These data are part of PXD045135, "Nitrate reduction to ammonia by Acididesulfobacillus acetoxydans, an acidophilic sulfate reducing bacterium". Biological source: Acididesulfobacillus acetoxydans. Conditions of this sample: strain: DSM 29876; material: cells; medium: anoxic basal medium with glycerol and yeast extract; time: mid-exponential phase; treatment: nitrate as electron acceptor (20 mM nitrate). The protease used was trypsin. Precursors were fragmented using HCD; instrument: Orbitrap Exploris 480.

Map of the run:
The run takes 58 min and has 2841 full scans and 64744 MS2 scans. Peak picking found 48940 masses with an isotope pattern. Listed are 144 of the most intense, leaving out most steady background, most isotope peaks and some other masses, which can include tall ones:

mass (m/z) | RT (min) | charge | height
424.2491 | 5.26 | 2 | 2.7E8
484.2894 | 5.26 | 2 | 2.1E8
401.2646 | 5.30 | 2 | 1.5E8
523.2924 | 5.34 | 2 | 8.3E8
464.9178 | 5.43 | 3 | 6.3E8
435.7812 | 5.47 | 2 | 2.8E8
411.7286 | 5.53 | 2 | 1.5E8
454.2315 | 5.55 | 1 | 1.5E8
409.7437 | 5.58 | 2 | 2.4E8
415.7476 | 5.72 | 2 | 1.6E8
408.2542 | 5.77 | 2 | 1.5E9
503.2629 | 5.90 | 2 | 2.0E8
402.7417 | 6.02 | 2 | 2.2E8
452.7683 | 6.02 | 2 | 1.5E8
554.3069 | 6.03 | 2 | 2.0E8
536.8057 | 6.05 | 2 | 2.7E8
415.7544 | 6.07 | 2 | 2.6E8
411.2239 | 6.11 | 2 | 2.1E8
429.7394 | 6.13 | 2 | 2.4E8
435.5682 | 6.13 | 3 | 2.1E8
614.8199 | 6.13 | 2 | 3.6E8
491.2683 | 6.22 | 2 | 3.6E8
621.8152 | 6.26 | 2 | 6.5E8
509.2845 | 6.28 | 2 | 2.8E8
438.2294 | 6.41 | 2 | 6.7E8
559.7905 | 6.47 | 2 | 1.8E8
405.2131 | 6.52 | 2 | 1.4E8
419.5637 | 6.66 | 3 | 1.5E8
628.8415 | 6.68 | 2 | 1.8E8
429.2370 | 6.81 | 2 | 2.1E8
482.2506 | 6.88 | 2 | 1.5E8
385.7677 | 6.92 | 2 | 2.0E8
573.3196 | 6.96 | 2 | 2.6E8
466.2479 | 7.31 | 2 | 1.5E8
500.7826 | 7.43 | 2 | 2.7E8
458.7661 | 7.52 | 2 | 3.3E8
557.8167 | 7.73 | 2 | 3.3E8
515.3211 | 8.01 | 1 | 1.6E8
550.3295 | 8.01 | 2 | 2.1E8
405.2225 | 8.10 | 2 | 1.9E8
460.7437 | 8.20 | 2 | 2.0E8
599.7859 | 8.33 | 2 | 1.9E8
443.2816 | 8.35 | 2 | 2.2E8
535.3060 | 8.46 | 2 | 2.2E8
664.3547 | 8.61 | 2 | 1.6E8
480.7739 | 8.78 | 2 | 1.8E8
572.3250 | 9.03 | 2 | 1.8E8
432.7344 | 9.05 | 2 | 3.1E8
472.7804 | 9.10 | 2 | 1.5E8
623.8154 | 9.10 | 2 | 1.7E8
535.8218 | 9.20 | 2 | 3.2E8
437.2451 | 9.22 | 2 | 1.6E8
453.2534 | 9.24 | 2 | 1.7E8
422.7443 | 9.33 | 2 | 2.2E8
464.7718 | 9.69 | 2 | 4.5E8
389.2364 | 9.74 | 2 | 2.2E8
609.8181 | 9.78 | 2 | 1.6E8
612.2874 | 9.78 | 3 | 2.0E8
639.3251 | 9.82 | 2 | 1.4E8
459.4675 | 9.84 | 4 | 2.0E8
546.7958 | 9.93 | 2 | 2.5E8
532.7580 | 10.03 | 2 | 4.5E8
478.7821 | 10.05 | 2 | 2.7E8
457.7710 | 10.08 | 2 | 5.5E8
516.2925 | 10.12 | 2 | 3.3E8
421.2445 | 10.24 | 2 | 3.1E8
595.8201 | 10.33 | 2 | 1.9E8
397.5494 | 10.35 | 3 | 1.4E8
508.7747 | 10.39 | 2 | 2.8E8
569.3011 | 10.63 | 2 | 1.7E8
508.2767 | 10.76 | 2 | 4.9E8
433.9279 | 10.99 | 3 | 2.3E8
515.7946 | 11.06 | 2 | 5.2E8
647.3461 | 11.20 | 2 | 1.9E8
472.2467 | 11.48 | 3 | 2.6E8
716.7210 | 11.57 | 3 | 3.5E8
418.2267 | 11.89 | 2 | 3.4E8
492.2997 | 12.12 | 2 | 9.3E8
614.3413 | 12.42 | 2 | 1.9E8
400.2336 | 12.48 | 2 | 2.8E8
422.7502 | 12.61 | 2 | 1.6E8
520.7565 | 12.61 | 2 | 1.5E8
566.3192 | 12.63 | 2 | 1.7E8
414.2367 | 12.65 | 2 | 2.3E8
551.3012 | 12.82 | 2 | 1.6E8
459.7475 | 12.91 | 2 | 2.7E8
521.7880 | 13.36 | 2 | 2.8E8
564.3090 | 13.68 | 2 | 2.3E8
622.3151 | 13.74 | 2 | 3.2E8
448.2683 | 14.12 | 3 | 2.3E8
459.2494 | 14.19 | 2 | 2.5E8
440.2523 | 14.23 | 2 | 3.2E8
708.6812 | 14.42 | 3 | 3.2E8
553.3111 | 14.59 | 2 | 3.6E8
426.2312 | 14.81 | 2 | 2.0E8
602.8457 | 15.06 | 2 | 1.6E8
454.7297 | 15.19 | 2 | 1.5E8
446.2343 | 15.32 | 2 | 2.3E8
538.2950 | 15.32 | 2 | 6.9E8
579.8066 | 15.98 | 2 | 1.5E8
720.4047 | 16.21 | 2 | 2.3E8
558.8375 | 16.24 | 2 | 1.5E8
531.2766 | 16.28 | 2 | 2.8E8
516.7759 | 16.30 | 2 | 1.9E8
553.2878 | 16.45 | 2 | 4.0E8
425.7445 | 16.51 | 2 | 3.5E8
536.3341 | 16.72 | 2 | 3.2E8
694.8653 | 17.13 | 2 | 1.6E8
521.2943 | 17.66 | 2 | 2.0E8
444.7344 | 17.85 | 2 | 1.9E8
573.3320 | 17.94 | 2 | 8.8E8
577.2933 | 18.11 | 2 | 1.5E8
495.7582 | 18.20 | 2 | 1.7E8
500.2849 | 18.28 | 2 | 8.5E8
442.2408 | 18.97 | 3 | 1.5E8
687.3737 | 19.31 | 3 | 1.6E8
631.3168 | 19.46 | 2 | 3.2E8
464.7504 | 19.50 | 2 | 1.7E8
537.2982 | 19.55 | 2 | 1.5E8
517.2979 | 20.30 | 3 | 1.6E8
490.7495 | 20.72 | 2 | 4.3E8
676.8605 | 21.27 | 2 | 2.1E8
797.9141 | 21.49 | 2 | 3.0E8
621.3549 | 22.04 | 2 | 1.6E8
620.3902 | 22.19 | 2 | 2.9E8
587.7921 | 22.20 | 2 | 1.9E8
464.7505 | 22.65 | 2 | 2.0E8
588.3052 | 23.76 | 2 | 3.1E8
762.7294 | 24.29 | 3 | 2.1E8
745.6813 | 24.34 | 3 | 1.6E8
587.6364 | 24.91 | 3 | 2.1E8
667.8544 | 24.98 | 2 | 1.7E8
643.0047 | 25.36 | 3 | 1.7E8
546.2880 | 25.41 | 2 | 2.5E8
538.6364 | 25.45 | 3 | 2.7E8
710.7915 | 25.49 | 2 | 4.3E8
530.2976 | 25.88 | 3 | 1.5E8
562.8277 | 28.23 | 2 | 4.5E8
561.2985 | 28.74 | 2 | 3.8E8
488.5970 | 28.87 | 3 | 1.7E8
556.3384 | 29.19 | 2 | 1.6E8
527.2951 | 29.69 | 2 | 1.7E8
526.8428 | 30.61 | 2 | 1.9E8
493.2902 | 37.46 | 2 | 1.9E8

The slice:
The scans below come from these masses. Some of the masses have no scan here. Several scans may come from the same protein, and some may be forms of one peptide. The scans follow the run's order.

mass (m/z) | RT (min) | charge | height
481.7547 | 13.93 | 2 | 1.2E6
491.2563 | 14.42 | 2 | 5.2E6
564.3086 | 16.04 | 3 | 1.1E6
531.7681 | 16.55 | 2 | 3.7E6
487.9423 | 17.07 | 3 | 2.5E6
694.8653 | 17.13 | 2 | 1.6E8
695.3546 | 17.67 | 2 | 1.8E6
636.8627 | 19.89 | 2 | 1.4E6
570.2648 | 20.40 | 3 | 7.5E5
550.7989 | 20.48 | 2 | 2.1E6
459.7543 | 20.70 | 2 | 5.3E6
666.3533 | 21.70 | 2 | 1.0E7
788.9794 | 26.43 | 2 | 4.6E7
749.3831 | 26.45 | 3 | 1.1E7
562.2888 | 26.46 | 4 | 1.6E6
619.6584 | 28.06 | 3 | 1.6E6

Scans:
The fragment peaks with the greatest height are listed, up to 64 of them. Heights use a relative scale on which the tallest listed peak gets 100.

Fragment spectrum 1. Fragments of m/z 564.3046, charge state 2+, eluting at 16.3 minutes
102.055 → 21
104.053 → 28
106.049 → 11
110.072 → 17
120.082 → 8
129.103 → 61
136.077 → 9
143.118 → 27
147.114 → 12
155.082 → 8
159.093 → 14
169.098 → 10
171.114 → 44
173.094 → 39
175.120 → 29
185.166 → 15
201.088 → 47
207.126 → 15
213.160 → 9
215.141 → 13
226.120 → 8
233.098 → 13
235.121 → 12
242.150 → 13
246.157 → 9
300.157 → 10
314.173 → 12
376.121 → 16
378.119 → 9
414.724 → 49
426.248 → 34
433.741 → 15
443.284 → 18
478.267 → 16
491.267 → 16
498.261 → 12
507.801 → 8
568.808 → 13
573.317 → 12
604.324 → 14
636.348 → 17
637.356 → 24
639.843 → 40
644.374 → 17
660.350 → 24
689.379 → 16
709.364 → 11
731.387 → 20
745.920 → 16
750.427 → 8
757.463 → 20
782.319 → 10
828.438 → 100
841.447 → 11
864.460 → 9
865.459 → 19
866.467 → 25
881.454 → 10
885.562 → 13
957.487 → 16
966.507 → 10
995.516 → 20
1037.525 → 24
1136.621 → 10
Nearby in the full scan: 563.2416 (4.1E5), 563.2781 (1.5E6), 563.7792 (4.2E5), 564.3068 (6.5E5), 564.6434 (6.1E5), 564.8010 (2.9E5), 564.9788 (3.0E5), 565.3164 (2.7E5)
Peptide call: VAEPASFPGPR
ID confidence: 90%
Fragment ions:
102.055 → 21 [immonium E]
104.053 → 28 [?]
106.049 → 11 [?]
110.072 → 17 [?]
120.082 → 8 [immonium F]
129.103 → 61 [?]
136.077 → 9 [?]
143.118 → 27 [a2]
147.114 → 12 [?]
155.082 → 8 [?]
159.093 → 14 [?]
169.098 → 10 [?]
171.114 → 44 [b2]
173.094 → 39 [?]
175.120 → 29 [y1]
185.166 → 15 [?]
201.088 → 47 [?]
207.126 → 15 [?]
213.160 → 9 [?]
215.141 → 13 [?]
226.120 → 8 [?]
233.098 → 13 [?]
235.121 → 12 [?]
242.150 → 13 [?]
246.157 → 9 [?]
300.157 → 10 [b3]
314.173 → 12 [?]
376.121 → 16 [?]
378.119 → 9 [?]
414.724 → 49 [y8²⁺]
426.248 → 34 [y4]
433.741 → 15 [?]
443.284 → 18 [?]
478.267 → 16 [?]
491.267 → 16 [?]
498.261 → 12 [?]
507.801 → 8 [?]
568.808 → 13 [?]
573.317 → 12 [y5]
604.324 → 14 [?]
636.348 → 17 [?]
637.356 → 24 [?]
639.843 → 40 [?]
644.374 → 17 [?]
660.350 → 24 [y6]
689.379 → 16 [?]
709.364 → 11 [?]
731.387 → 20 [y7]
745.920 → 16 [?]
750.427 → 8 [?]
757.463 → 20 [?]
782.319 → 10 [?]
828.438 → 100 [y8]
841.447 → 11 [?]
864.460 → 9 [?]
865.459 → 19 [?]
866.467 → 25 [?]
881.454 → 10 [?]
885.562 → 13 [?]
957.487 → 16 [y9]
966.507 → 10 [?]
995.516 → 20 [?]
1037.525 → 24 [?]
1136.621 → 10 [?]

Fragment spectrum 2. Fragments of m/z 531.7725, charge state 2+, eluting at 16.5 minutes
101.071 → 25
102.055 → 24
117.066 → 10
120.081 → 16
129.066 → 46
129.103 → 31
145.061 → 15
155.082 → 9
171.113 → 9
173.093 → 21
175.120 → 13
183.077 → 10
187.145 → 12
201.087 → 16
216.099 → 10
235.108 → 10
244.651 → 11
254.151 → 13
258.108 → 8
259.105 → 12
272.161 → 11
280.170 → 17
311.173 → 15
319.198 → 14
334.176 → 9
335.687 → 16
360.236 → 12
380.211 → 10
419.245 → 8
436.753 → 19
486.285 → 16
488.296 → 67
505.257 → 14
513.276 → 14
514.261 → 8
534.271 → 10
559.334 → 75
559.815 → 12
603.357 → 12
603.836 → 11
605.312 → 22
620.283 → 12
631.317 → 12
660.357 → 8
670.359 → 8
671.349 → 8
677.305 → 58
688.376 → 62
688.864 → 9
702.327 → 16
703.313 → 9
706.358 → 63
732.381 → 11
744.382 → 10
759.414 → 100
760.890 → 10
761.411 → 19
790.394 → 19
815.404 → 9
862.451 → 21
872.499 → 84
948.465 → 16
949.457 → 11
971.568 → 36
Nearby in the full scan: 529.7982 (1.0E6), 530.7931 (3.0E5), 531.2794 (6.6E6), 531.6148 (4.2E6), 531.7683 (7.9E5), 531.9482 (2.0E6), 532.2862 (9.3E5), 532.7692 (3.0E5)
Peptide call: EAGVTADMIR
ID confidence: 99%
Fragment ions:
101.071 → 25 [?]
102.055 → 24 [a1]
117.066 → 10 [?]
120.081 → 16 [?]
129.066 → 46 [?]
129.103 → 31 [?]
145.061 → 15 [?]
155.082 → 9 [?]
171.113 → 9 [?]
173.093 → 21 [a2]
175.120 → 13 [y1]
183.077 → 10 [b2-H2O]
187.145 → 12 [?]
201.087 → 16 [b2]
216.099 → 10 [?]
235.108 → 10 [?]
244.651 → 11 [?]
254.151 → 13 [?]
258.108 → 8 [b3]
259.105 → 12 [?]
272.161 → 11 [?]
280.170 → 17 [?]
311.173 → 15 [?]
319.198 → 14 [?]
334.176 → 9 [?]
335.687 → 16 [?]
360.236 → 12 [?]
380.211 → 10 [?]
419.245 → 8 [y3]
436.753 → 19 [?]
486.285 → 16 [?]
488.296 → 67 [?]
505.257 → 14 [?]
513.276 → 14 [?]
514.261 → 8 [?]
534.271 → 10 [y4]
559.334 → 75 [?]
559.815 → 12 [?]
603.357 → 12 [?]
603.836 → 11 [?]
605.312 → 22 [y5]
620.283 → 12 [?]
631.317 → 12 [?]
660.357 → 8 [?]
670.359 → 8 [?]
671.349 → 8 [?]
677.305 → 58 [?]
688.376 → 62 [?]
688.864 → 9 [?]
702.327 → 16 [?]
703.313 → 9 [?]
706.358 → 63 [y6]
732.381 → 11 [?]
744.382 → 10 [?]
759.414 → 100 [?]
760.890 → 10 [?]
761.411 → 19 [?]
790.394 → 19 [?]
815.404 → 9 [?]
862.451 → 21 [y8]
872.499 → 84 [?]
948.465 → 16 [?]
949.457 → 11 [?]
971.568 → 36 [?]
Looks chimeric with: AGSGNSFVLAEAGAGRK [z=3] - b2 129.066, b3 216.099, y3 360.236, y5 488.296, y6 559.334, y7 688.376, y8 759.414, y9 872.499, y10 971.568

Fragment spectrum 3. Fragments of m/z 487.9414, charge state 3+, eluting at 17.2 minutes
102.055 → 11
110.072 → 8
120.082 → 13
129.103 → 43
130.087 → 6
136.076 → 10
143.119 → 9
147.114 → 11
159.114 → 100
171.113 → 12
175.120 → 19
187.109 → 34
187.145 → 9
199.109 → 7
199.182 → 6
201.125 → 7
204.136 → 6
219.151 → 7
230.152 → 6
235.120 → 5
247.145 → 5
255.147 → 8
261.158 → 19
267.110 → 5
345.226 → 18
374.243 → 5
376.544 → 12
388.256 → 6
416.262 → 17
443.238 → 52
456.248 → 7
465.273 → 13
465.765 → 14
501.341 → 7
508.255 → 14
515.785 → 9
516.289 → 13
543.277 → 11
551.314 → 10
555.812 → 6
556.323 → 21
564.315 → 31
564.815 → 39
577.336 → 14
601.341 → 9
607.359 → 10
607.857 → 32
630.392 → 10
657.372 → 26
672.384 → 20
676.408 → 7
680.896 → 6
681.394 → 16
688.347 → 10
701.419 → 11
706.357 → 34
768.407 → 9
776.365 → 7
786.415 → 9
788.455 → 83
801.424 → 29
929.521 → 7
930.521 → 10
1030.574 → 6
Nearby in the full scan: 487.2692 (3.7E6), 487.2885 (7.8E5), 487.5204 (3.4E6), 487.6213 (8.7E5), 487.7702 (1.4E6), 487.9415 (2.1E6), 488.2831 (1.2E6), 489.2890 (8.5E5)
Peptide call: TKALYVETIGNPR
ID confidence: 99%
Fragment ions:
102.055 → 11 [immonium E]
110.072 → 8 [?]
120.082 → 13 [?]
129.103 → 43 [?]
130.087 → 6 [?]
136.076 → 10 [immonium Y]
143.119 → 9 [?]
147.114 → 11 [?]
159.114 → 100 [?]
171.113 → 12 [?]
175.120 → 19 [y1]
187.109 → 34 [?]
187.145 → 9 [?]
199.109 → 7 [?]
199.182 → 6 [?]
201.125 → 7 [?]
204.136 → 6 [?]
219.151 → 7 [?]
230.152 → 6 [b2]
235.120 → 5 [?]
247.145 → 5 [?]
255.147 → 8 [y2-NH3]
261.158 → 19 [?]
267.110 → 5 [?]
345.226 → 18 [?]
374.243 → 5 [?]
376.544 → 12 [?]
388.256 → 6 [?]
416.262 → 17 [?]
443.238 → 52 [y4]
456.248 → 7 [?]
465.273 → 13 [?]
465.765 → 14 [?]
501.341 → 7 [?]
508.255 → 14 [?]
515.785 → 9 [?]
516.289 → 13 [?]
543.277 → 11 [?]
551.314 → 10 [?]
555.812 → 6 [?]
556.323 → 21 [y5]
564.315 → 31 [?]
564.815 → 39 [?]
577.336 → 14 [b5]
601.341 → 9 [?]
607.359 → 10 [?]
607.857 → 32 [?]
630.392 → 10 [?]
657.372 → 26 [y6]
672.384 → 20 [?]
676.408 → 7 [b6]
680.896 → 6 [?]
681.394 → 16 [?]
688.347 → 10 [?]
701.419 → 11 [?]
706.357 → 34 [?]
768.407 → 9 [y7-H2O]
776.365 → 7 [?]
786.415 → 9 [y7]
788.455 → 83 [?]
801.424 → 29 [?]
929.521 → 7 [?]
930.521 → 10 [?]
1030.574 → 6 [?]
Looks chimeric with: TPHEALGIPTKEANAAGLR [z=4] - b2 199.109, y3 345.226, y4 416.262, y6 601.341, y7 672.384, b7 706.357, y8 801.424, y9 929.521, y10 1030.574

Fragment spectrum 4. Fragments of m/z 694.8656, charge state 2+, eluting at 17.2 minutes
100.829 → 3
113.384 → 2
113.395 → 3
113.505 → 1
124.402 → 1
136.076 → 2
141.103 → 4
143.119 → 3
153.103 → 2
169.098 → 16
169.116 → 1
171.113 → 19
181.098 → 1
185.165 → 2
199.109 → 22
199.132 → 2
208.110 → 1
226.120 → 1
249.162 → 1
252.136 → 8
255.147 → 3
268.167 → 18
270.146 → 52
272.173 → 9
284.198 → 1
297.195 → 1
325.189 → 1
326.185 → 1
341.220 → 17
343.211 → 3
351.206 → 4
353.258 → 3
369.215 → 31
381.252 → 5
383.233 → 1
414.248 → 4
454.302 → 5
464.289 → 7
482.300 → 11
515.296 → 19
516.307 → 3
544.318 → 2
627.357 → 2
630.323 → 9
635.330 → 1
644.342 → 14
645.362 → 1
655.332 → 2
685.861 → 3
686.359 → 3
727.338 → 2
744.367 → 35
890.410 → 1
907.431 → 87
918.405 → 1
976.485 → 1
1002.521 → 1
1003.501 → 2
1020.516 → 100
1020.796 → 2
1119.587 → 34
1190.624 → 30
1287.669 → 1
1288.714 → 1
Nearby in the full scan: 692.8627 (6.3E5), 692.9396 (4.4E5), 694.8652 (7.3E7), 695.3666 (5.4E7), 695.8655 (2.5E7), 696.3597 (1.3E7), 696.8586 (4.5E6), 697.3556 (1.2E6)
Peptide call: TPAVLYNDTAAPR
ID confidence: 99%
Fragment ions:
100.829 → 3 [?]
113.384 → 2 [?]
113.395 → 3 [?]
113.505 → 1 [?]
124.402 → 1 [?]
136.076 → 2 [immonium Y]
141.103 → 4 [internal PA-CO]
143.119 → 3 [?]
153.103 → 2 [?]
169.098 → 16 [internal PA]
169.116 → 1 [?]
171.113 → 19 [a2]
181.098 → 1 [b2-H2O]
185.165 → 2 [?]
199.109 → 22 [b2]
199.132 → 2 [?]
208.110 → 1 [?]
226.120 → 1 [?]
249.162 → 1 [?]
252.136 → 8 [b3-H2O]
255.147 → 3 [y2-NH3]
268.167 → 18 [internal PAV]
270.146 → 52 [b3]
272.173 → 9 [y2]
284.198 → 1 [internal AVL]
297.195 → 1 [?]
325.189 → 1 [?]
326.185 → 1 [y3-NH3]
341.220 → 17 [a4]
343.211 → 3 [y3]
351.206 → 4 [b4-H2O]
353.258 → 3 [?]
369.215 → 31 [b4]
381.252 → 5 [internal PAVL]
383.233 → 1 [?]
414.248 → 4 [y4]
454.302 → 5 [a5]
464.289 → 7 [b5-H2O]
482.300 → 11 [b5]
515.296 → 19 [y5]
516.307 → 3 [?]
544.318 → 2 [internal PAVLY]
627.357 → 2 [b6-H2O]
630.323 → 9 [y6]
635.330 → 1 [y12-H2O²⁺]
644.342 → 14 [y12²⁺]
645.362 → 1 [b6]
655.332 → 2 [?]
685.861 → 3 [parent-H2O²⁺]
686.359 → 3 [parent-H2O²⁺ iso1]
727.338 → 2 [y7-NH3]
744.367 → 35 [y7]
890.410 → 1 [y8-NH3]
907.431 → 87 [y8]
918.405 → 1 [?]
976.485 → 1 [?]
1002.521 → 1 [?]
1003.501 → 2 [?]
1020.516 → 100 [y9]
1020.796 → 2 [?]
1119.587 → 34 [y10]
1190.624 → 30 [y11]
1287.669 → 1 [y12]
1288.714 → 1 [?]

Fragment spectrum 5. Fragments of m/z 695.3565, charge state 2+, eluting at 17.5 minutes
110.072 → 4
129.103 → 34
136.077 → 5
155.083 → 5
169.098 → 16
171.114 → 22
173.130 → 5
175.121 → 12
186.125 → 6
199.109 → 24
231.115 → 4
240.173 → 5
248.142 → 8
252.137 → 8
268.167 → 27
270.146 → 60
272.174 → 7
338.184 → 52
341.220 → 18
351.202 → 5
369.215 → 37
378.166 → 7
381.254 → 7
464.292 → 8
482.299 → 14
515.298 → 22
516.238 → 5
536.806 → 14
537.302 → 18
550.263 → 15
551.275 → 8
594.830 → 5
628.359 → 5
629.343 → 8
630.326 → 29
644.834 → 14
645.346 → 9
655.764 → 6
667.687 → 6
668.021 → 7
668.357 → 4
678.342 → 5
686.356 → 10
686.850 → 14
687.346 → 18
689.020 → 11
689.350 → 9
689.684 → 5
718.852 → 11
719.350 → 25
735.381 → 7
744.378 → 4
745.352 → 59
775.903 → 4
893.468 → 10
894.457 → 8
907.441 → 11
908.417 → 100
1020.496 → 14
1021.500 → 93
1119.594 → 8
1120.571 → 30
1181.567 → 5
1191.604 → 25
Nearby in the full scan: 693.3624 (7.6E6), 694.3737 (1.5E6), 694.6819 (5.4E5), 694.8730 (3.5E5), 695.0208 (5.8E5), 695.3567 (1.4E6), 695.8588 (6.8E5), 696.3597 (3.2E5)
Against scan 4, this peptide measures about 0.98 Da heavier. The peaks in common include that scan's b2, b3, b4, b5, y2, y5 and y6. Moved by the same mass: scan 4's y7 to 745.352, y8 to 908.417, y9 to 1021.500, y10 to 1120.571, y11 to 1191.604.
Peptide call: TPAVLYN[Deamidated]DTAAPR
ID confidence: 99%
Fragment ions:
110.072 → 4 [?]
129.103 → 34 [?]
136.077 → 5 [immonium Y]
155.083 → 5 [?]
169.098 → 16 [internal PA]
171.114 → 22 [a2]
173.130 → 5 [?]
175.121 → 12 [y1]
186.125 → 6 [?]
199.109 → 24 [b2]
231.115 → 4 [?]
240.173 → 5 [?]
248.142 → 8 [?]
252.137 → 8 [b3-H2O]
268.167 → 27 [internal PAV]
270.146 → 60 [b3]
272.174 → 7 [y2]
338.184 → 52 [?]
341.220 → 18 [a4]
351.202 → 5 [b4-H2O]
369.215 → 37 [b4]
378.166 → 7 [?]
381.254 → 7 [internal PAVL]
464.292 → 8 [b5-H2O]
482.299 → 14 [b5]
515.298 → 22 [y5]
516.238 → 5 [?]
536.806 → 14 [?]
537.302 → 18 [?]
550.263 → 15 [?]
551.275 → 8 [?]
594.830 → 5 [?]
628.359 → 5 [?]
629.343 → 8 [?]
630.326 → 29 [y6]
644.834 → 14 [y12²⁺]
645.346 → 9 [?]
655.764 → 6 [?]
667.687 → 6 [?]
668.021 → 7 [?]
668.357 → 4 [?]
678.342 → 5 [?]
686.356 → 10 [parent-H2O²⁺]
686.850 → 14 [parent-NH3²⁺]
687.346 → 18 [parent-NH3²⁺ iso1]
689.020 → 11 [?]
689.350 → 9 [?]
689.684 → 5 [?]
718.852 → 11 [?]
719.350 → 25 [?]
735.381 → 7 [?]
744.378 → 4 [?]
745.352 → 59 [y7]
775.903 → 4 [?]
893.468 → 10 [?]
894.457 → 8 [?]
907.441 → 11 [?]
908.417 → 100 [y8]
1020.496 → 14 [?]
1021.500 → 93 [y9]
1119.594 → 8 [?]
1120.571 → 30 [y10]
1181.567 → 5 [?]
1191.604 → 25 [y11]

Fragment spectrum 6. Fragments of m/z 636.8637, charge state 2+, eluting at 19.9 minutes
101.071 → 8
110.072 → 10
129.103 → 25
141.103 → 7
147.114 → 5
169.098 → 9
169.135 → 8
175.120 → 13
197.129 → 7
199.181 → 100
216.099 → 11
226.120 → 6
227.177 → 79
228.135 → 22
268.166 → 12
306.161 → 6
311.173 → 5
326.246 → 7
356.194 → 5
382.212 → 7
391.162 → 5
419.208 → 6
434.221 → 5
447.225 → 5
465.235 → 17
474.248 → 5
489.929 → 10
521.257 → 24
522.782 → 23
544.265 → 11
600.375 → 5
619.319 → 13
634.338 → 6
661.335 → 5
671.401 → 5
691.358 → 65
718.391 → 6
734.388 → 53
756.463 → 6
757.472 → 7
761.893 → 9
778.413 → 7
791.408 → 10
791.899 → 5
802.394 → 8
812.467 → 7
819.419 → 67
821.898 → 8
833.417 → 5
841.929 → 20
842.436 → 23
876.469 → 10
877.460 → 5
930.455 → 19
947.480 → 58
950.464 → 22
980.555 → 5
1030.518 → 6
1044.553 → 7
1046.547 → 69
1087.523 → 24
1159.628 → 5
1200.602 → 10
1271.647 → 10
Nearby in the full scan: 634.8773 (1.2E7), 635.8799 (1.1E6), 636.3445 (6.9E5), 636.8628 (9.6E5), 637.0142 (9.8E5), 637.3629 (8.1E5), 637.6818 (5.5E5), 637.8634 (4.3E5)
Peptide call: IIVQQGLSQMR
ID confidence: 99%
Fragment ions:
101.071 → 8 [immonium Q]
110.072 → 10 [?]
129.103 → 25 [?]
141.103 → 7 [?]
147.114 → 5 [?]
169.098 → 9 [?]
169.135 → 8 [?]
175.120 → 13 [y1]
197.129 → 7 [?]
199.181 → 100 [a2]
216.099 → 11 [internal SQ]
226.120 → 6 [?]
227.177 → 79 [b2]
228.135 → 22 [internal VQ]
268.166 → 12 [?]
306.161 → 6 [y2]
311.173 → 5 [?]
326.246 → 7 [b3]
356.194 → 5 [internal VQQ]
382.212 → 7 [?]
391.162 → 5 [?]
419.208 → 6 [?]
434.221 → 5 [y3]
447.225 → 5 [?]
465.235 → 17 [y8-H2O²⁺]
474.248 → 5 [?]
489.929 → 10 [?]
521.257 → 24 [y4]
522.782 → 23 [?]
544.265 → 11 [?]
600.375 → 5 [?]
619.319 → 13 [?]
634.338 → 6 [y5]
661.335 → 5 [?]
671.401 → 5 [?]
691.358 → 65 [y6]
718.391 → 6 [?]
734.388 → 53 [?]
756.463 → 6 [?]
757.472 → 7 [?]
761.893 → 9 [?]
778.413 → 7 [?]
791.408 → 10 [?]
791.899 → 5 [?]
802.394 → 8 [y7-NH3]
812.467 → 7 [?]
819.419 → 67 [y7]
821.898 → 8 [?]
833.417 → 5 [?]
841.929 → 20 [?]
842.436 → 23 [?]
876.469 → 10 [?]
877.460 → 5 [?]
930.455 → 19 [y8-NH3]
947.480 → 58 [y8]
950.464 → 22 [?]
980.555 → 5 [?]
1030.518 → 6 [?]
1044.553 → 7 [?]
1046.547 → 69 [y9]
1087.523 → 24 [?]
1159.628 → 5 [y10]
1200.602 → 10 [?]
1271.647 → 10 [?]

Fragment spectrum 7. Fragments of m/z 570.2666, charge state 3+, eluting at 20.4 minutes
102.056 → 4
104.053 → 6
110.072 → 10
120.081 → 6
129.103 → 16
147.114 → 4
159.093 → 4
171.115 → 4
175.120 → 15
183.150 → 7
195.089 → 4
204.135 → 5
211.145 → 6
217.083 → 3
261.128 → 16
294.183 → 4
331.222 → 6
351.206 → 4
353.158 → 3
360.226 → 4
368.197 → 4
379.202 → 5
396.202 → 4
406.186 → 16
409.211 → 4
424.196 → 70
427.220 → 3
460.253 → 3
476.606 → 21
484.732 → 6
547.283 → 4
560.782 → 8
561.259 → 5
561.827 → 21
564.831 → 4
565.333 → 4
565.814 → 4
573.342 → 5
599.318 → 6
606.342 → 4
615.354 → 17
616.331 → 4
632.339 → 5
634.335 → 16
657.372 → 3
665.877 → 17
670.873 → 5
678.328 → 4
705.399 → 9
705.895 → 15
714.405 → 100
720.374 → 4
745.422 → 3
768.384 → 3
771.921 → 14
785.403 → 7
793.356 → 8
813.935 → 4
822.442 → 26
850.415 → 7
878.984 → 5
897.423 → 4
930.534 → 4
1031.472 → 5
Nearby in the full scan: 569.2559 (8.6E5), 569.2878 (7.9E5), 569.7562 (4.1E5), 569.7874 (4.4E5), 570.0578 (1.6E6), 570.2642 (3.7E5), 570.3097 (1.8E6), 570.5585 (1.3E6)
Peptide call: ALREEWMDMDKER
ID confidence: 90%
Fragment ions:
102.056 → 4 [immonium E]
104.053 → 6 [immonium M]
110.072 → 10 [?]
120.081 → 6 [?]
129.103 → 16 [?]
147.114 → 4 [?]
159.093 → 4 [immonium W]
171.115 → 4 [?]
175.120 → 15 [y1]
183.150 → 7 [?]
195.089 → 4 [?]
204.135 → 5 [?]
211.145 → 6 [?]
217.083 → 3 [?]
261.128 → 16 [?]
294.183 → 4 [?]
331.222 → 6 [?]
351.206 → 4 [?]
353.158 → 3 [?]
360.226 → 4 [?]
368.197 → 4 [?]
379.202 → 5 [?]
396.202 → 4 [?]
406.186 → 16 [?]
409.211 → 4 [?]
424.196 → 70 [?]
427.220 → 3 [?]
460.253 → 3 [?]
476.606 → 21 [?]
484.732 → 6 [?]
547.283 → 4 [y4]
560.782 → 8 [?]
561.259 → 5 [?]
561.827 → 21 [?]
564.831 → 4 [?]
565.333 → 4 [?]
565.814 → 4 [?]
573.342 → 5 [?]
599.318 → 6 [b5]
606.342 → 4 [?]
615.354 → 17 [?]
616.331 → 4 [?]
632.339 → 5 [?]
634.335 → 16 [?]
657.372 → 3 [?]
665.877 → 17 [?]
670.873 → 5 [?]
678.328 → 4 [y5]
705.399 → 9 [?]
705.895 → 15 [?]
714.405 → 100 [?]
720.374 → 4 [?]
745.422 → 3 [?]
768.384 → 3 [?]
771.921 → 14 [?]
785.403 → 7 [b6]
793.356 → 8 [y6]
813.935 → 4 [?]
822.442 → 26 [?]
850.415 → 7 [?]
878.984 → 5 [?]
897.423 → 4 [?]
930.534 → 4 [?]
1031.472 → 5 [b8]
Looks chimeric with: HGASAPLTDPTTQAVKEIERR [z=4] - b2 195.089, y2 331.222, b4 353.158, b5 424.196, b7 634.335, b9 850.415

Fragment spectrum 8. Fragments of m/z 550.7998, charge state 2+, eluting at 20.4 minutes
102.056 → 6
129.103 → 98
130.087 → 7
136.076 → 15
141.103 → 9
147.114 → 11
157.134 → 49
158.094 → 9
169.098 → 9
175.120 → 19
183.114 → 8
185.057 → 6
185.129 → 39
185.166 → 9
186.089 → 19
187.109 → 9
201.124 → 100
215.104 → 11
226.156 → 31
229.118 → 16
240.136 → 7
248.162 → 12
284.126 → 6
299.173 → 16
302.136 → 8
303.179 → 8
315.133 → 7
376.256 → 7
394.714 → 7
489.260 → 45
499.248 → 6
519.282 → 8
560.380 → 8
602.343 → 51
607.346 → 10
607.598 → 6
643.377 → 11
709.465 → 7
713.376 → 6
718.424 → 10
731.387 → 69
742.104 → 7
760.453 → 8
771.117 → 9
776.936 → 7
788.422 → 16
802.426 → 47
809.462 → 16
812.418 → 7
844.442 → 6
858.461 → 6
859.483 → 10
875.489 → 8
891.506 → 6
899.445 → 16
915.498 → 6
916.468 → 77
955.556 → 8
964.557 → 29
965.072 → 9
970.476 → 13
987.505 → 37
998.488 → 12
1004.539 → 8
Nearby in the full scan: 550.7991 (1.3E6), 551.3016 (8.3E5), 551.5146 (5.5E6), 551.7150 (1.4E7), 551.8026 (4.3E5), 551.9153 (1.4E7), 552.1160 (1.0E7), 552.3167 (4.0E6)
Peptide call: LANAEIWQR
ID confidence: 99%
Fragment ions:
102.056 → 6 [immonium E]
129.103 → 98 [?]
130.087 → 7 [?]
136.076 → 15 [?]
141.103 → 9 [?]
147.114 → 11 [?]
157.134 → 49 [a2]
158.094 → 9 [y1-NH3]
169.098 → 9 [?]
175.120 → 19 [y1]
183.114 → 8 [?]
185.057 → 6 [?]
185.129 → 39 [b2]
185.166 → 9 [?]
186.089 → 19 [internal AN]
187.109 → 9 [?]
201.124 → 100 [?]
215.104 → 11 [?]
226.156 → 31 [?]
229.118 → 16 [?]
240.136 → 7 [?]
248.162 → 12 [?]
284.126 → 6 [?]
299.173 → 16 [b3]
302.136 → 8 [?]
303.179 → 8 [y2]
315.133 → 7 [internal NAE]
376.256 → 7 [?]
394.714 → 7 [?]
489.260 → 45 [y3]
499.248 → 6 [b5]
519.282 → 8 [?]
560.380 → 8 [?]
602.343 → 51 [y4]
607.346 → 10 [?]
607.598 → 6 [?]
643.377 → 11 [?]
709.465 → 7 [?]
713.376 → 6 [y5-H2O]
718.424 → 10 [?]
731.387 → 69 [y5]
742.104 → 7 [?]
760.453 → 8 [?]
771.117 → 9 [?]
776.936 → 7 [?]
788.422 → 16 [?]
802.426 → 47 [y6]
809.462 → 16 [?]
812.418 → 7 [?]
844.442 → 6 [?]
858.461 → 6 [?]
859.483 → 10 [?]
875.489 → 8 [?]
891.506 → 6 [?]
899.445 → 16 [y7-NH3]
915.498 → 6 [?]
916.468 → 77 [y7]
955.556 → 8 [?]
964.557 → 29 [?]
965.072 → 9 [?]
970.476 → 13 [y8-NH3]
987.505 → 37 [y8]
998.488 → 12 [?]
1004.539 → 8 [?]

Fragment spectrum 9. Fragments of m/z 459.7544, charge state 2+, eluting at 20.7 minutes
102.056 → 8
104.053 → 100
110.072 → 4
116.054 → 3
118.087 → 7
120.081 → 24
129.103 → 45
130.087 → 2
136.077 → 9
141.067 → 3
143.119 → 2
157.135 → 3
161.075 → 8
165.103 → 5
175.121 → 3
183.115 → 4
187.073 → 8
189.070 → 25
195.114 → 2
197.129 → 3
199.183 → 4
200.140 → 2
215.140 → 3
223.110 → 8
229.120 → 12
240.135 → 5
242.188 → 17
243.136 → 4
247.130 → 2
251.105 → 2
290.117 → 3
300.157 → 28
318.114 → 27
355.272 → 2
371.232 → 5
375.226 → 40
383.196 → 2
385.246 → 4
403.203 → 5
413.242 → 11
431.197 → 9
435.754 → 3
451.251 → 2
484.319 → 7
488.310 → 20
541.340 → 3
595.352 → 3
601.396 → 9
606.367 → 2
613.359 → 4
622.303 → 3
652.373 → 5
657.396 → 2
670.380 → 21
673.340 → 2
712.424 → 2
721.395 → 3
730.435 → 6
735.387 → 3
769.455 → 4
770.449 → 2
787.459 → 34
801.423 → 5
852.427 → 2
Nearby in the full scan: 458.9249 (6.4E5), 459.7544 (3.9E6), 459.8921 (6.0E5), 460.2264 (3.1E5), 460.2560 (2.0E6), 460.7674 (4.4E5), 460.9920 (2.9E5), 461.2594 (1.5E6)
Peptide call: MGEIIKEV
ID confidence: 99%
Fragment ions:
102.056 → 8 [immonium E]
104.053 → 100 [immonium M]
110.072 → 4 [?]
116.054 → 3 [?]
118.087 → 7 [y1]
120.081 → 24 [?]
129.103 → 45 [?]
130.087 → 2 [?]
136.077 → 9 [?]
141.067 → 3 [?]
143.119 → 2 [?]
157.135 → 3 [?]
161.075 → 8 [a2]
165.103 → 5 [?]
175.121 → 3 [?]
183.115 → 4 [?]
187.073 → 8 [internal GE]
189.070 → 25 [b2]
195.114 → 2 [?]
197.129 → 3 [?]
199.183 → 4 [?]
200.140 → 2 [?]
215.140 → 3 [internal EI-CO]
223.110 → 8 [?]
229.120 → 12 [y2-H2O]
240.135 → 5 [?]
242.188 → 17 [internal IK]
243.136 → 4 [internal EI]
247.130 → 2 [y2]
251.105 → 2 [?]
290.117 → 3 [a3]
300.157 → 28 [internal GEI]
318.114 → 27 [b3]
355.272 → 2 [internal IIK]
371.232 → 5 [internal IKE]
375.226 → 40 [y3]
383.196 → 2 [?]
385.246 → 4 [?]
403.203 → 5 [a4]
413.242 → 11 [internal GEII]
431.197 → 9 [b4]
435.754 → 3 [?]
451.251 → 2 [?]
484.319 → 7 [internal EIIK]
488.310 → 20 [y4]
541.340 → 3 [?]
595.352 → 3 [?]
601.396 → 9 [y5]
606.367 → 2 [?]
613.359 → 4 [?]
622.303 → 3 [?]
652.373 → 5 [?]
657.396 → 2 [?]
670.380 → 21 [?]
673.340 → 2 [?]
712.424 → 2 [y6-H2O]
721.395 → 3 [?]
730.435 → 6 [y6]
735.387 → 3 [?]
769.455 → 4 [y7-H2O]
770.449 → 2 [?]
787.459 → 34 [y7]
801.423 → 5 [b7]
852.427 → 2 [?]

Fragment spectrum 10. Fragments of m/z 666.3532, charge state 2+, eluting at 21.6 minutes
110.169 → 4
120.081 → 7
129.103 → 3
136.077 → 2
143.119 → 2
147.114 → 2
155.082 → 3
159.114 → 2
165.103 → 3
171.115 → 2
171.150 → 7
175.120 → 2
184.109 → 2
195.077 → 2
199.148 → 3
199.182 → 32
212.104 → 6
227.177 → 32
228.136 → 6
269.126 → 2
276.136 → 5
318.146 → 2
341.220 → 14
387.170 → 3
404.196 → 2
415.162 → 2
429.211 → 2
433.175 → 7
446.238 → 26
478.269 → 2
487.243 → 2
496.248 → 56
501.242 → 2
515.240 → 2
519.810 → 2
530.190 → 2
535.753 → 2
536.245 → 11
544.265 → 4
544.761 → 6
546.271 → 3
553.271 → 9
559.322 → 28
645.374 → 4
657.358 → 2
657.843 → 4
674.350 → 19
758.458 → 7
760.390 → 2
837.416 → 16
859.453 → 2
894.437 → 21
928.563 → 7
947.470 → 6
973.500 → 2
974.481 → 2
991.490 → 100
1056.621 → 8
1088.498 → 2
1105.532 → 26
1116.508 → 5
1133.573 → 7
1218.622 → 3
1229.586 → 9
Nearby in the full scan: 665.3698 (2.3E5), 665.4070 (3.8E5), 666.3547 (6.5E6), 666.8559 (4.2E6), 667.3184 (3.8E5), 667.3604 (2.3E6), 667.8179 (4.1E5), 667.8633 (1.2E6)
Peptide call: ILNPGYDLPSSR
ID confidence: 99%
Fragment ions:
110.169 → 4 [?]
120.081 → 7 [?]
129.103 → 3 [?]
136.077 → 2 [immonium Y]
143.119 → 2 [?]
147.114 → 2 [?]
155.082 → 3 [internal PG]
159.114 → 2 [?]
165.103 → 3 [?]
171.115 → 2 [?]
171.150 → 7 [?]
175.120 → 2 [y1]
184.109 → 2 [internal NP-CO]
195.077 → 2 [?]
199.148 → 3 [?]
199.182 → 32 [a2]
212.104 → 6 [internal NP]
227.177 → 32 [b2]
228.136 → 6 [internal LN]
269.126 → 2 [internal NPG]
276.136 → 5 [?]
318.146 → 2 [internal PGY]
341.220 → 14 [b3]
387.170 → 3 [?]
404.196 → 2 [?]
415.162 → 2 [?]
429.211 → 2 [y4-NH3]
433.175 → 7 [internal PGYD]
446.238 → 26 [y4]
478.269 → 2 [b5-NH3]
487.243 → 2 [y9-H2O²⁺]
496.248 → 56 [y9²⁺]
501.242 → 2 [?]
515.240 → 2 [?]
519.810 → 2 [?]
530.190 → 2 [?]
535.753 → 2 [?]
536.245 → 11 [?]
544.265 → 4 [y10-H2O²⁺]
544.761 → 6 [y10-NH3²⁺]
546.271 → 3 [?]
553.271 → 9 [y10²⁺]
559.322 → 28 [y5]
645.374 → 4 [?]
657.358 → 2 [?]
657.843 → 4 [parent-NH3²⁺]
674.350 → 19 [y6]
758.458 → 7 [?]
760.390 → 2 [?]
837.416 → 16 [y7]
859.453 → 2 [?]
894.437 → 21 [y8]
928.563 → 7 [?]
947.470 → 6 [?]
973.500 → 2 [?]
974.481 → 2 [?]
991.490 → 100 [y9]
1056.621 → 8 [?]
1088.498 → 2 [y10-NH3]
1105.532 → 26 [y10]
1116.508 → 5 [?]
1133.573 → 7 [?]
1218.622 → 3 [y11]
1229.586 → 9 [?]
Looks chimeric with: FQQGIIVQSVGR [z=2] - b2 276.136, b3 404.196, y6 645.374, y7 758.458, y9 928.563, y10 1056.621

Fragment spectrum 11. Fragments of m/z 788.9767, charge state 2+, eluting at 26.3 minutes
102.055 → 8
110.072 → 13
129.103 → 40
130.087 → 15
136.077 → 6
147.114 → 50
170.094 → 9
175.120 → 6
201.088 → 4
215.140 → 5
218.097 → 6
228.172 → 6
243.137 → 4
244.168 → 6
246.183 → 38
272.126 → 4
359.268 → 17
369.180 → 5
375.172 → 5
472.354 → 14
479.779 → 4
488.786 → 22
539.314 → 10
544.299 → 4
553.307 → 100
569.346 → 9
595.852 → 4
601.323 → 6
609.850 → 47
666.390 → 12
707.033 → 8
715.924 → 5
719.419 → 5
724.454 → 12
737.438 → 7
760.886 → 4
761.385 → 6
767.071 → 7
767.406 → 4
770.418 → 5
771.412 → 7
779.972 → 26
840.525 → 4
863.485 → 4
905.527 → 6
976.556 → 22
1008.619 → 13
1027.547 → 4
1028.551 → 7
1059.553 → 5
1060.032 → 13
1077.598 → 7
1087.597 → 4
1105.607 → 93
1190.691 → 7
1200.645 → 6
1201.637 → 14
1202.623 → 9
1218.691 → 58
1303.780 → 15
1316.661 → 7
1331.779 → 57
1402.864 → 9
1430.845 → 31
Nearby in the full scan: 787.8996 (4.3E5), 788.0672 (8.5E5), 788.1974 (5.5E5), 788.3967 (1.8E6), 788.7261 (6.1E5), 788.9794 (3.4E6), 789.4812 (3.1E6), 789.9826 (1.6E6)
Peptide call: ELGLRPAPAAELLVK
ID confidence: 99%
Fragment ions:
102.055 → 8 [a1]
110.072 → 13 [?]
129.103 → 40 [y1-H2O]
130.087 → 15 [y1-NH3]
136.077 → 6 [?]
147.114 → 50 [y1]
170.094 → 9 [?]
175.120 → 6 [?]
201.088 → 4 [internal AE]
215.140 → 5 [a2]
218.097 → 6 [?]
228.172 → 6 [y2-H2O]
243.137 → 4 [b2]
244.168 → 6 [?]
246.183 → 38 [y2]
272.126 → 4 [internal AAE]
359.268 → 17 [y3]
369.180 → 5 [internal PAAE]
375.172 → 5 [?]
472.354 → 14 [y4]
479.779 → 4 [b10-H2O²⁺]
488.786 → 22 [b10²⁺]
539.314 → 10 [?]
544.299 → 4 [b11-H2O²⁺]
553.307 → 100 [b11²⁺]
569.346 → 9 [b5]
595.852 → 4 [?]
601.323 → 6 [?]
609.850 → 47 [b12²⁺]
666.390 → 12 [?]
707.033 → 8 [?]
715.924 → 5 [b14²⁺]
719.419 → 5 [b7-H2O]
724.454 → 12 [y14²⁺]
737.438 → 7 [b7]
760.886 → 4 [?]
761.385 → 6 [?]
767.071 → 7 [?]
767.406 → 4 [?]
770.418 → 5 [?]
771.412 → 7 [?]
779.972 → 26 [parent-H2O²⁺]
840.525 → 4 [y8]
863.485 → 4 [?]
905.527 → 6 [b9]
976.556 → 22 [b10]
1008.619 → 13 [y10]
1027.547 → 4 [?]
1028.551 → 7 [?]
1059.553 → 5 [?]
1060.032 → 13 [?]
1077.598 → 7 [?]
1087.597 → 4 [b11-H2O]
1105.607 → 93 [b11]
1190.691 → 7 [a12]
1200.645 → 6 [?]
1201.637 → 14 [?]
1202.623 → 9 [?]
1218.691 → 58 [b12]
1303.780 → 15 [a13]
1316.661 → 7 [?]
1331.779 → 57 [b13]
1402.864 → 9 [?]
1430.845 → 31 [b14]

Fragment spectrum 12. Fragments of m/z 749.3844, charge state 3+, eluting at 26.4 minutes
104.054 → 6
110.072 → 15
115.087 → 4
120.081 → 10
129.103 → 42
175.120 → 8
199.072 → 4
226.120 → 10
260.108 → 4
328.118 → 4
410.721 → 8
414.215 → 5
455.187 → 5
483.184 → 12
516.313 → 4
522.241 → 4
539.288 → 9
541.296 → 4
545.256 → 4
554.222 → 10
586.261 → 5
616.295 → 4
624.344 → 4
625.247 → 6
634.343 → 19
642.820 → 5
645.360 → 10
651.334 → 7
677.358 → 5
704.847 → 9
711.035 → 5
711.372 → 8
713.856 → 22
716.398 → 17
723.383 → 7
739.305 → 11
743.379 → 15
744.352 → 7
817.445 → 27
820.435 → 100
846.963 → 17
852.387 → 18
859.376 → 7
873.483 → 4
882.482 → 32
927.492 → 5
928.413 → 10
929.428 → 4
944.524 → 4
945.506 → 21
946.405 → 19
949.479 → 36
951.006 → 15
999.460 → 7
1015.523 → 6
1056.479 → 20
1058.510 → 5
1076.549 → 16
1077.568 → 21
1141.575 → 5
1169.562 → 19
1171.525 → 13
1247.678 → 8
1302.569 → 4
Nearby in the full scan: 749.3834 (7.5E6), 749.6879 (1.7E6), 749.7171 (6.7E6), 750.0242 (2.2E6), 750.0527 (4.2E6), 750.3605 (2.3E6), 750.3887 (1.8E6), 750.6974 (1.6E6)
Peptide call: DTEHAANLFGLKEPGNIYTR
ID confidence: 99%
Fragment ions:
104.054 → 6 [?]
110.072 → 15 [immonium H]
115.087 → 4 [?]
120.081 → 10 [immonium F]
129.103 → 42 [?]
175.120 → 8 [y1]
199.072 → 4 [b2-H2O]
226.120 → 10 [?]
260.108 → 4 [?]
328.118 → 4 [b3-H2O]
410.721 → 8 [y7²⁺]
414.215 → 5 [?]
455.187 → 5 [a4]
483.184 → 12 [b4]
516.313 → 4 [?]
522.241 → 4 [?]
539.288 → 9 [y9²⁺]
541.296 → 4 [?]
545.256 → 4 [?]
554.222 → 10 [b5]
586.261 → 5 [?]
616.295 → 4 [?]
624.344 → 4 [y11²⁺]
625.247 → 6 [?]
634.343 → 19 [y17³⁺]
642.820 → 5 [?]
645.360 → 10 [?]
651.334 → 7 [?]
677.358 → 5 [y18³⁺]
704.847 → 9 [b13-H2O²⁺]
711.035 → 5 [y19³⁺]
711.372 → 8 [y19³⁺ iso1]
713.856 → 22 [b13²⁺]
716.398 → 17 [?]
723.383 → 7 [y6]
739.305 → 11 [b7]
743.379 → 15 [parent-H2O³⁺]
744.352 → 7 [?]
817.445 → 27 [?]
820.435 → 100 [y7]
846.963 → 17 [y15²⁺]
852.387 → 18 [b8]
859.376 → 7 [?]
873.483 → 4 [y16-H2O²⁺]
882.482 → 32 [y16²⁺]
927.492 → 5 [?]
928.413 → 10 [?]
929.428 → 4 [?]
944.524 → 4 [?]
945.506 → 21 [?]
946.405 → 19 [?]
949.479 → 36 [y8]
951.006 → 15 [y17²⁺]
999.460 → 7 [b9]
1015.523 → 6 [y18²⁺]
1056.479 → 20 [b10]
1058.510 → 5 [?]
1076.549 → 16 [?]
1077.568 → 21 [y9]
1141.575 → 5 [a11]
1169.562 → 19 [b11]
1171.525 → 13 [?]
1247.678 → 8 [y11]
1302.569 → 4 [?]
Looks chimeric with: IYHMAGADSPQMQTAEELVR [z=3] - b3 414.215, y4 516.313, b4 545.256, b5 616.295, y5 645.360, y6 716.398, b7 744.352, y7 817.445, b8 859.376, y8 945.506, y9 1076.549, b11 1171.525, b12 1302.569

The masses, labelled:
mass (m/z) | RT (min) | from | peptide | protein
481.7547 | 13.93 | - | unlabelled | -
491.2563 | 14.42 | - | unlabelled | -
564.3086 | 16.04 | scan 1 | VAEPASFPGPR | Formylmethanofuran dehydrogenase subunit E (A0A8S0Y2V8)
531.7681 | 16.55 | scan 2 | EAGVTADMIR | O-succinylhomoserine sulfhydrylase (A0A8S0VW37)
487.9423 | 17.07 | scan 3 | TKALYVETIGNPR | O-succinylhomoserine sulfhydrylase (A0A8S0VW37)
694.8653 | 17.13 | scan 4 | TPAVLYNDTAAPR | Formylmethanofuran dehydrogenase subunit E (A0A8S0Y2V8)
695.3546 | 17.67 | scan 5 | TPAVLYN[Deamidated]DTAAPR | Formylmethanofuran dehydrogenase subunit E (A0A8S0Y2V8)
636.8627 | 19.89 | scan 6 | IIVQQGLSQMR | Single-stranded-DNA-specific exonuclease RecJ (A0A8S0Y369)
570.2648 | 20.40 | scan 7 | ALREEWMDMDKER | Single-stranded-DNA-specific exonuclease RecJ (A0A8S0Y369)
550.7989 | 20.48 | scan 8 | LANAEIWQR | ATP-dependent helicase/deoxyribonuclease subunit B (A0A8S0XBZ3)
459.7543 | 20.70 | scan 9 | MGEIIKEV | DNA binding domain, excisionase (A0A8S0VVH0)
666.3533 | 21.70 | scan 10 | ILNPGYDLPSSR | Tat-linked quality control protein TatD (A0A8S0WE54)
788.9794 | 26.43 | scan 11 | ELGLRPAPAAELLVK | Formylmethanofuran dehydrogenase subunit E (A0A8S0Y2V8)
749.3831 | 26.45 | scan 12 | DTEHAANLFGLKEPGNIYTR | O-succinylhomoserine sulfhydrylase (A0A8S0VW37)
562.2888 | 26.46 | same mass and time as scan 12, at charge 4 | DTEHAANLFGLKEPGNIYTR | O-succinylhomoserine sulfhydrylase (A0A8S0VW37)
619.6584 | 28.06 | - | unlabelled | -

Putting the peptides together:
- Scans 1, 4, 5 and 11: 3 peptides of Formylmethanofuran dehydrogenase subunit E (DEACI_1919, A0A8S0Y2V8). These scans cover residues 35-49, 106-116 and 143-155 of its 185 residues.
- Scans 2, 3 and 12: 3 peptides of O-succinylhomoserine sulfhydrylase (DEACI_1036, A0A8S0VW37). These scans cover residues 41-60, 150-162 and 396-405 of its 429 residues.
- Scans 6 and 7: 2 peptides of Single-stranded-DNA-specific exonuclease RecJ (DEACI_2372, A0A8S0Y369). These scans cover residues 245-255 and 877-889 of its 889 residues.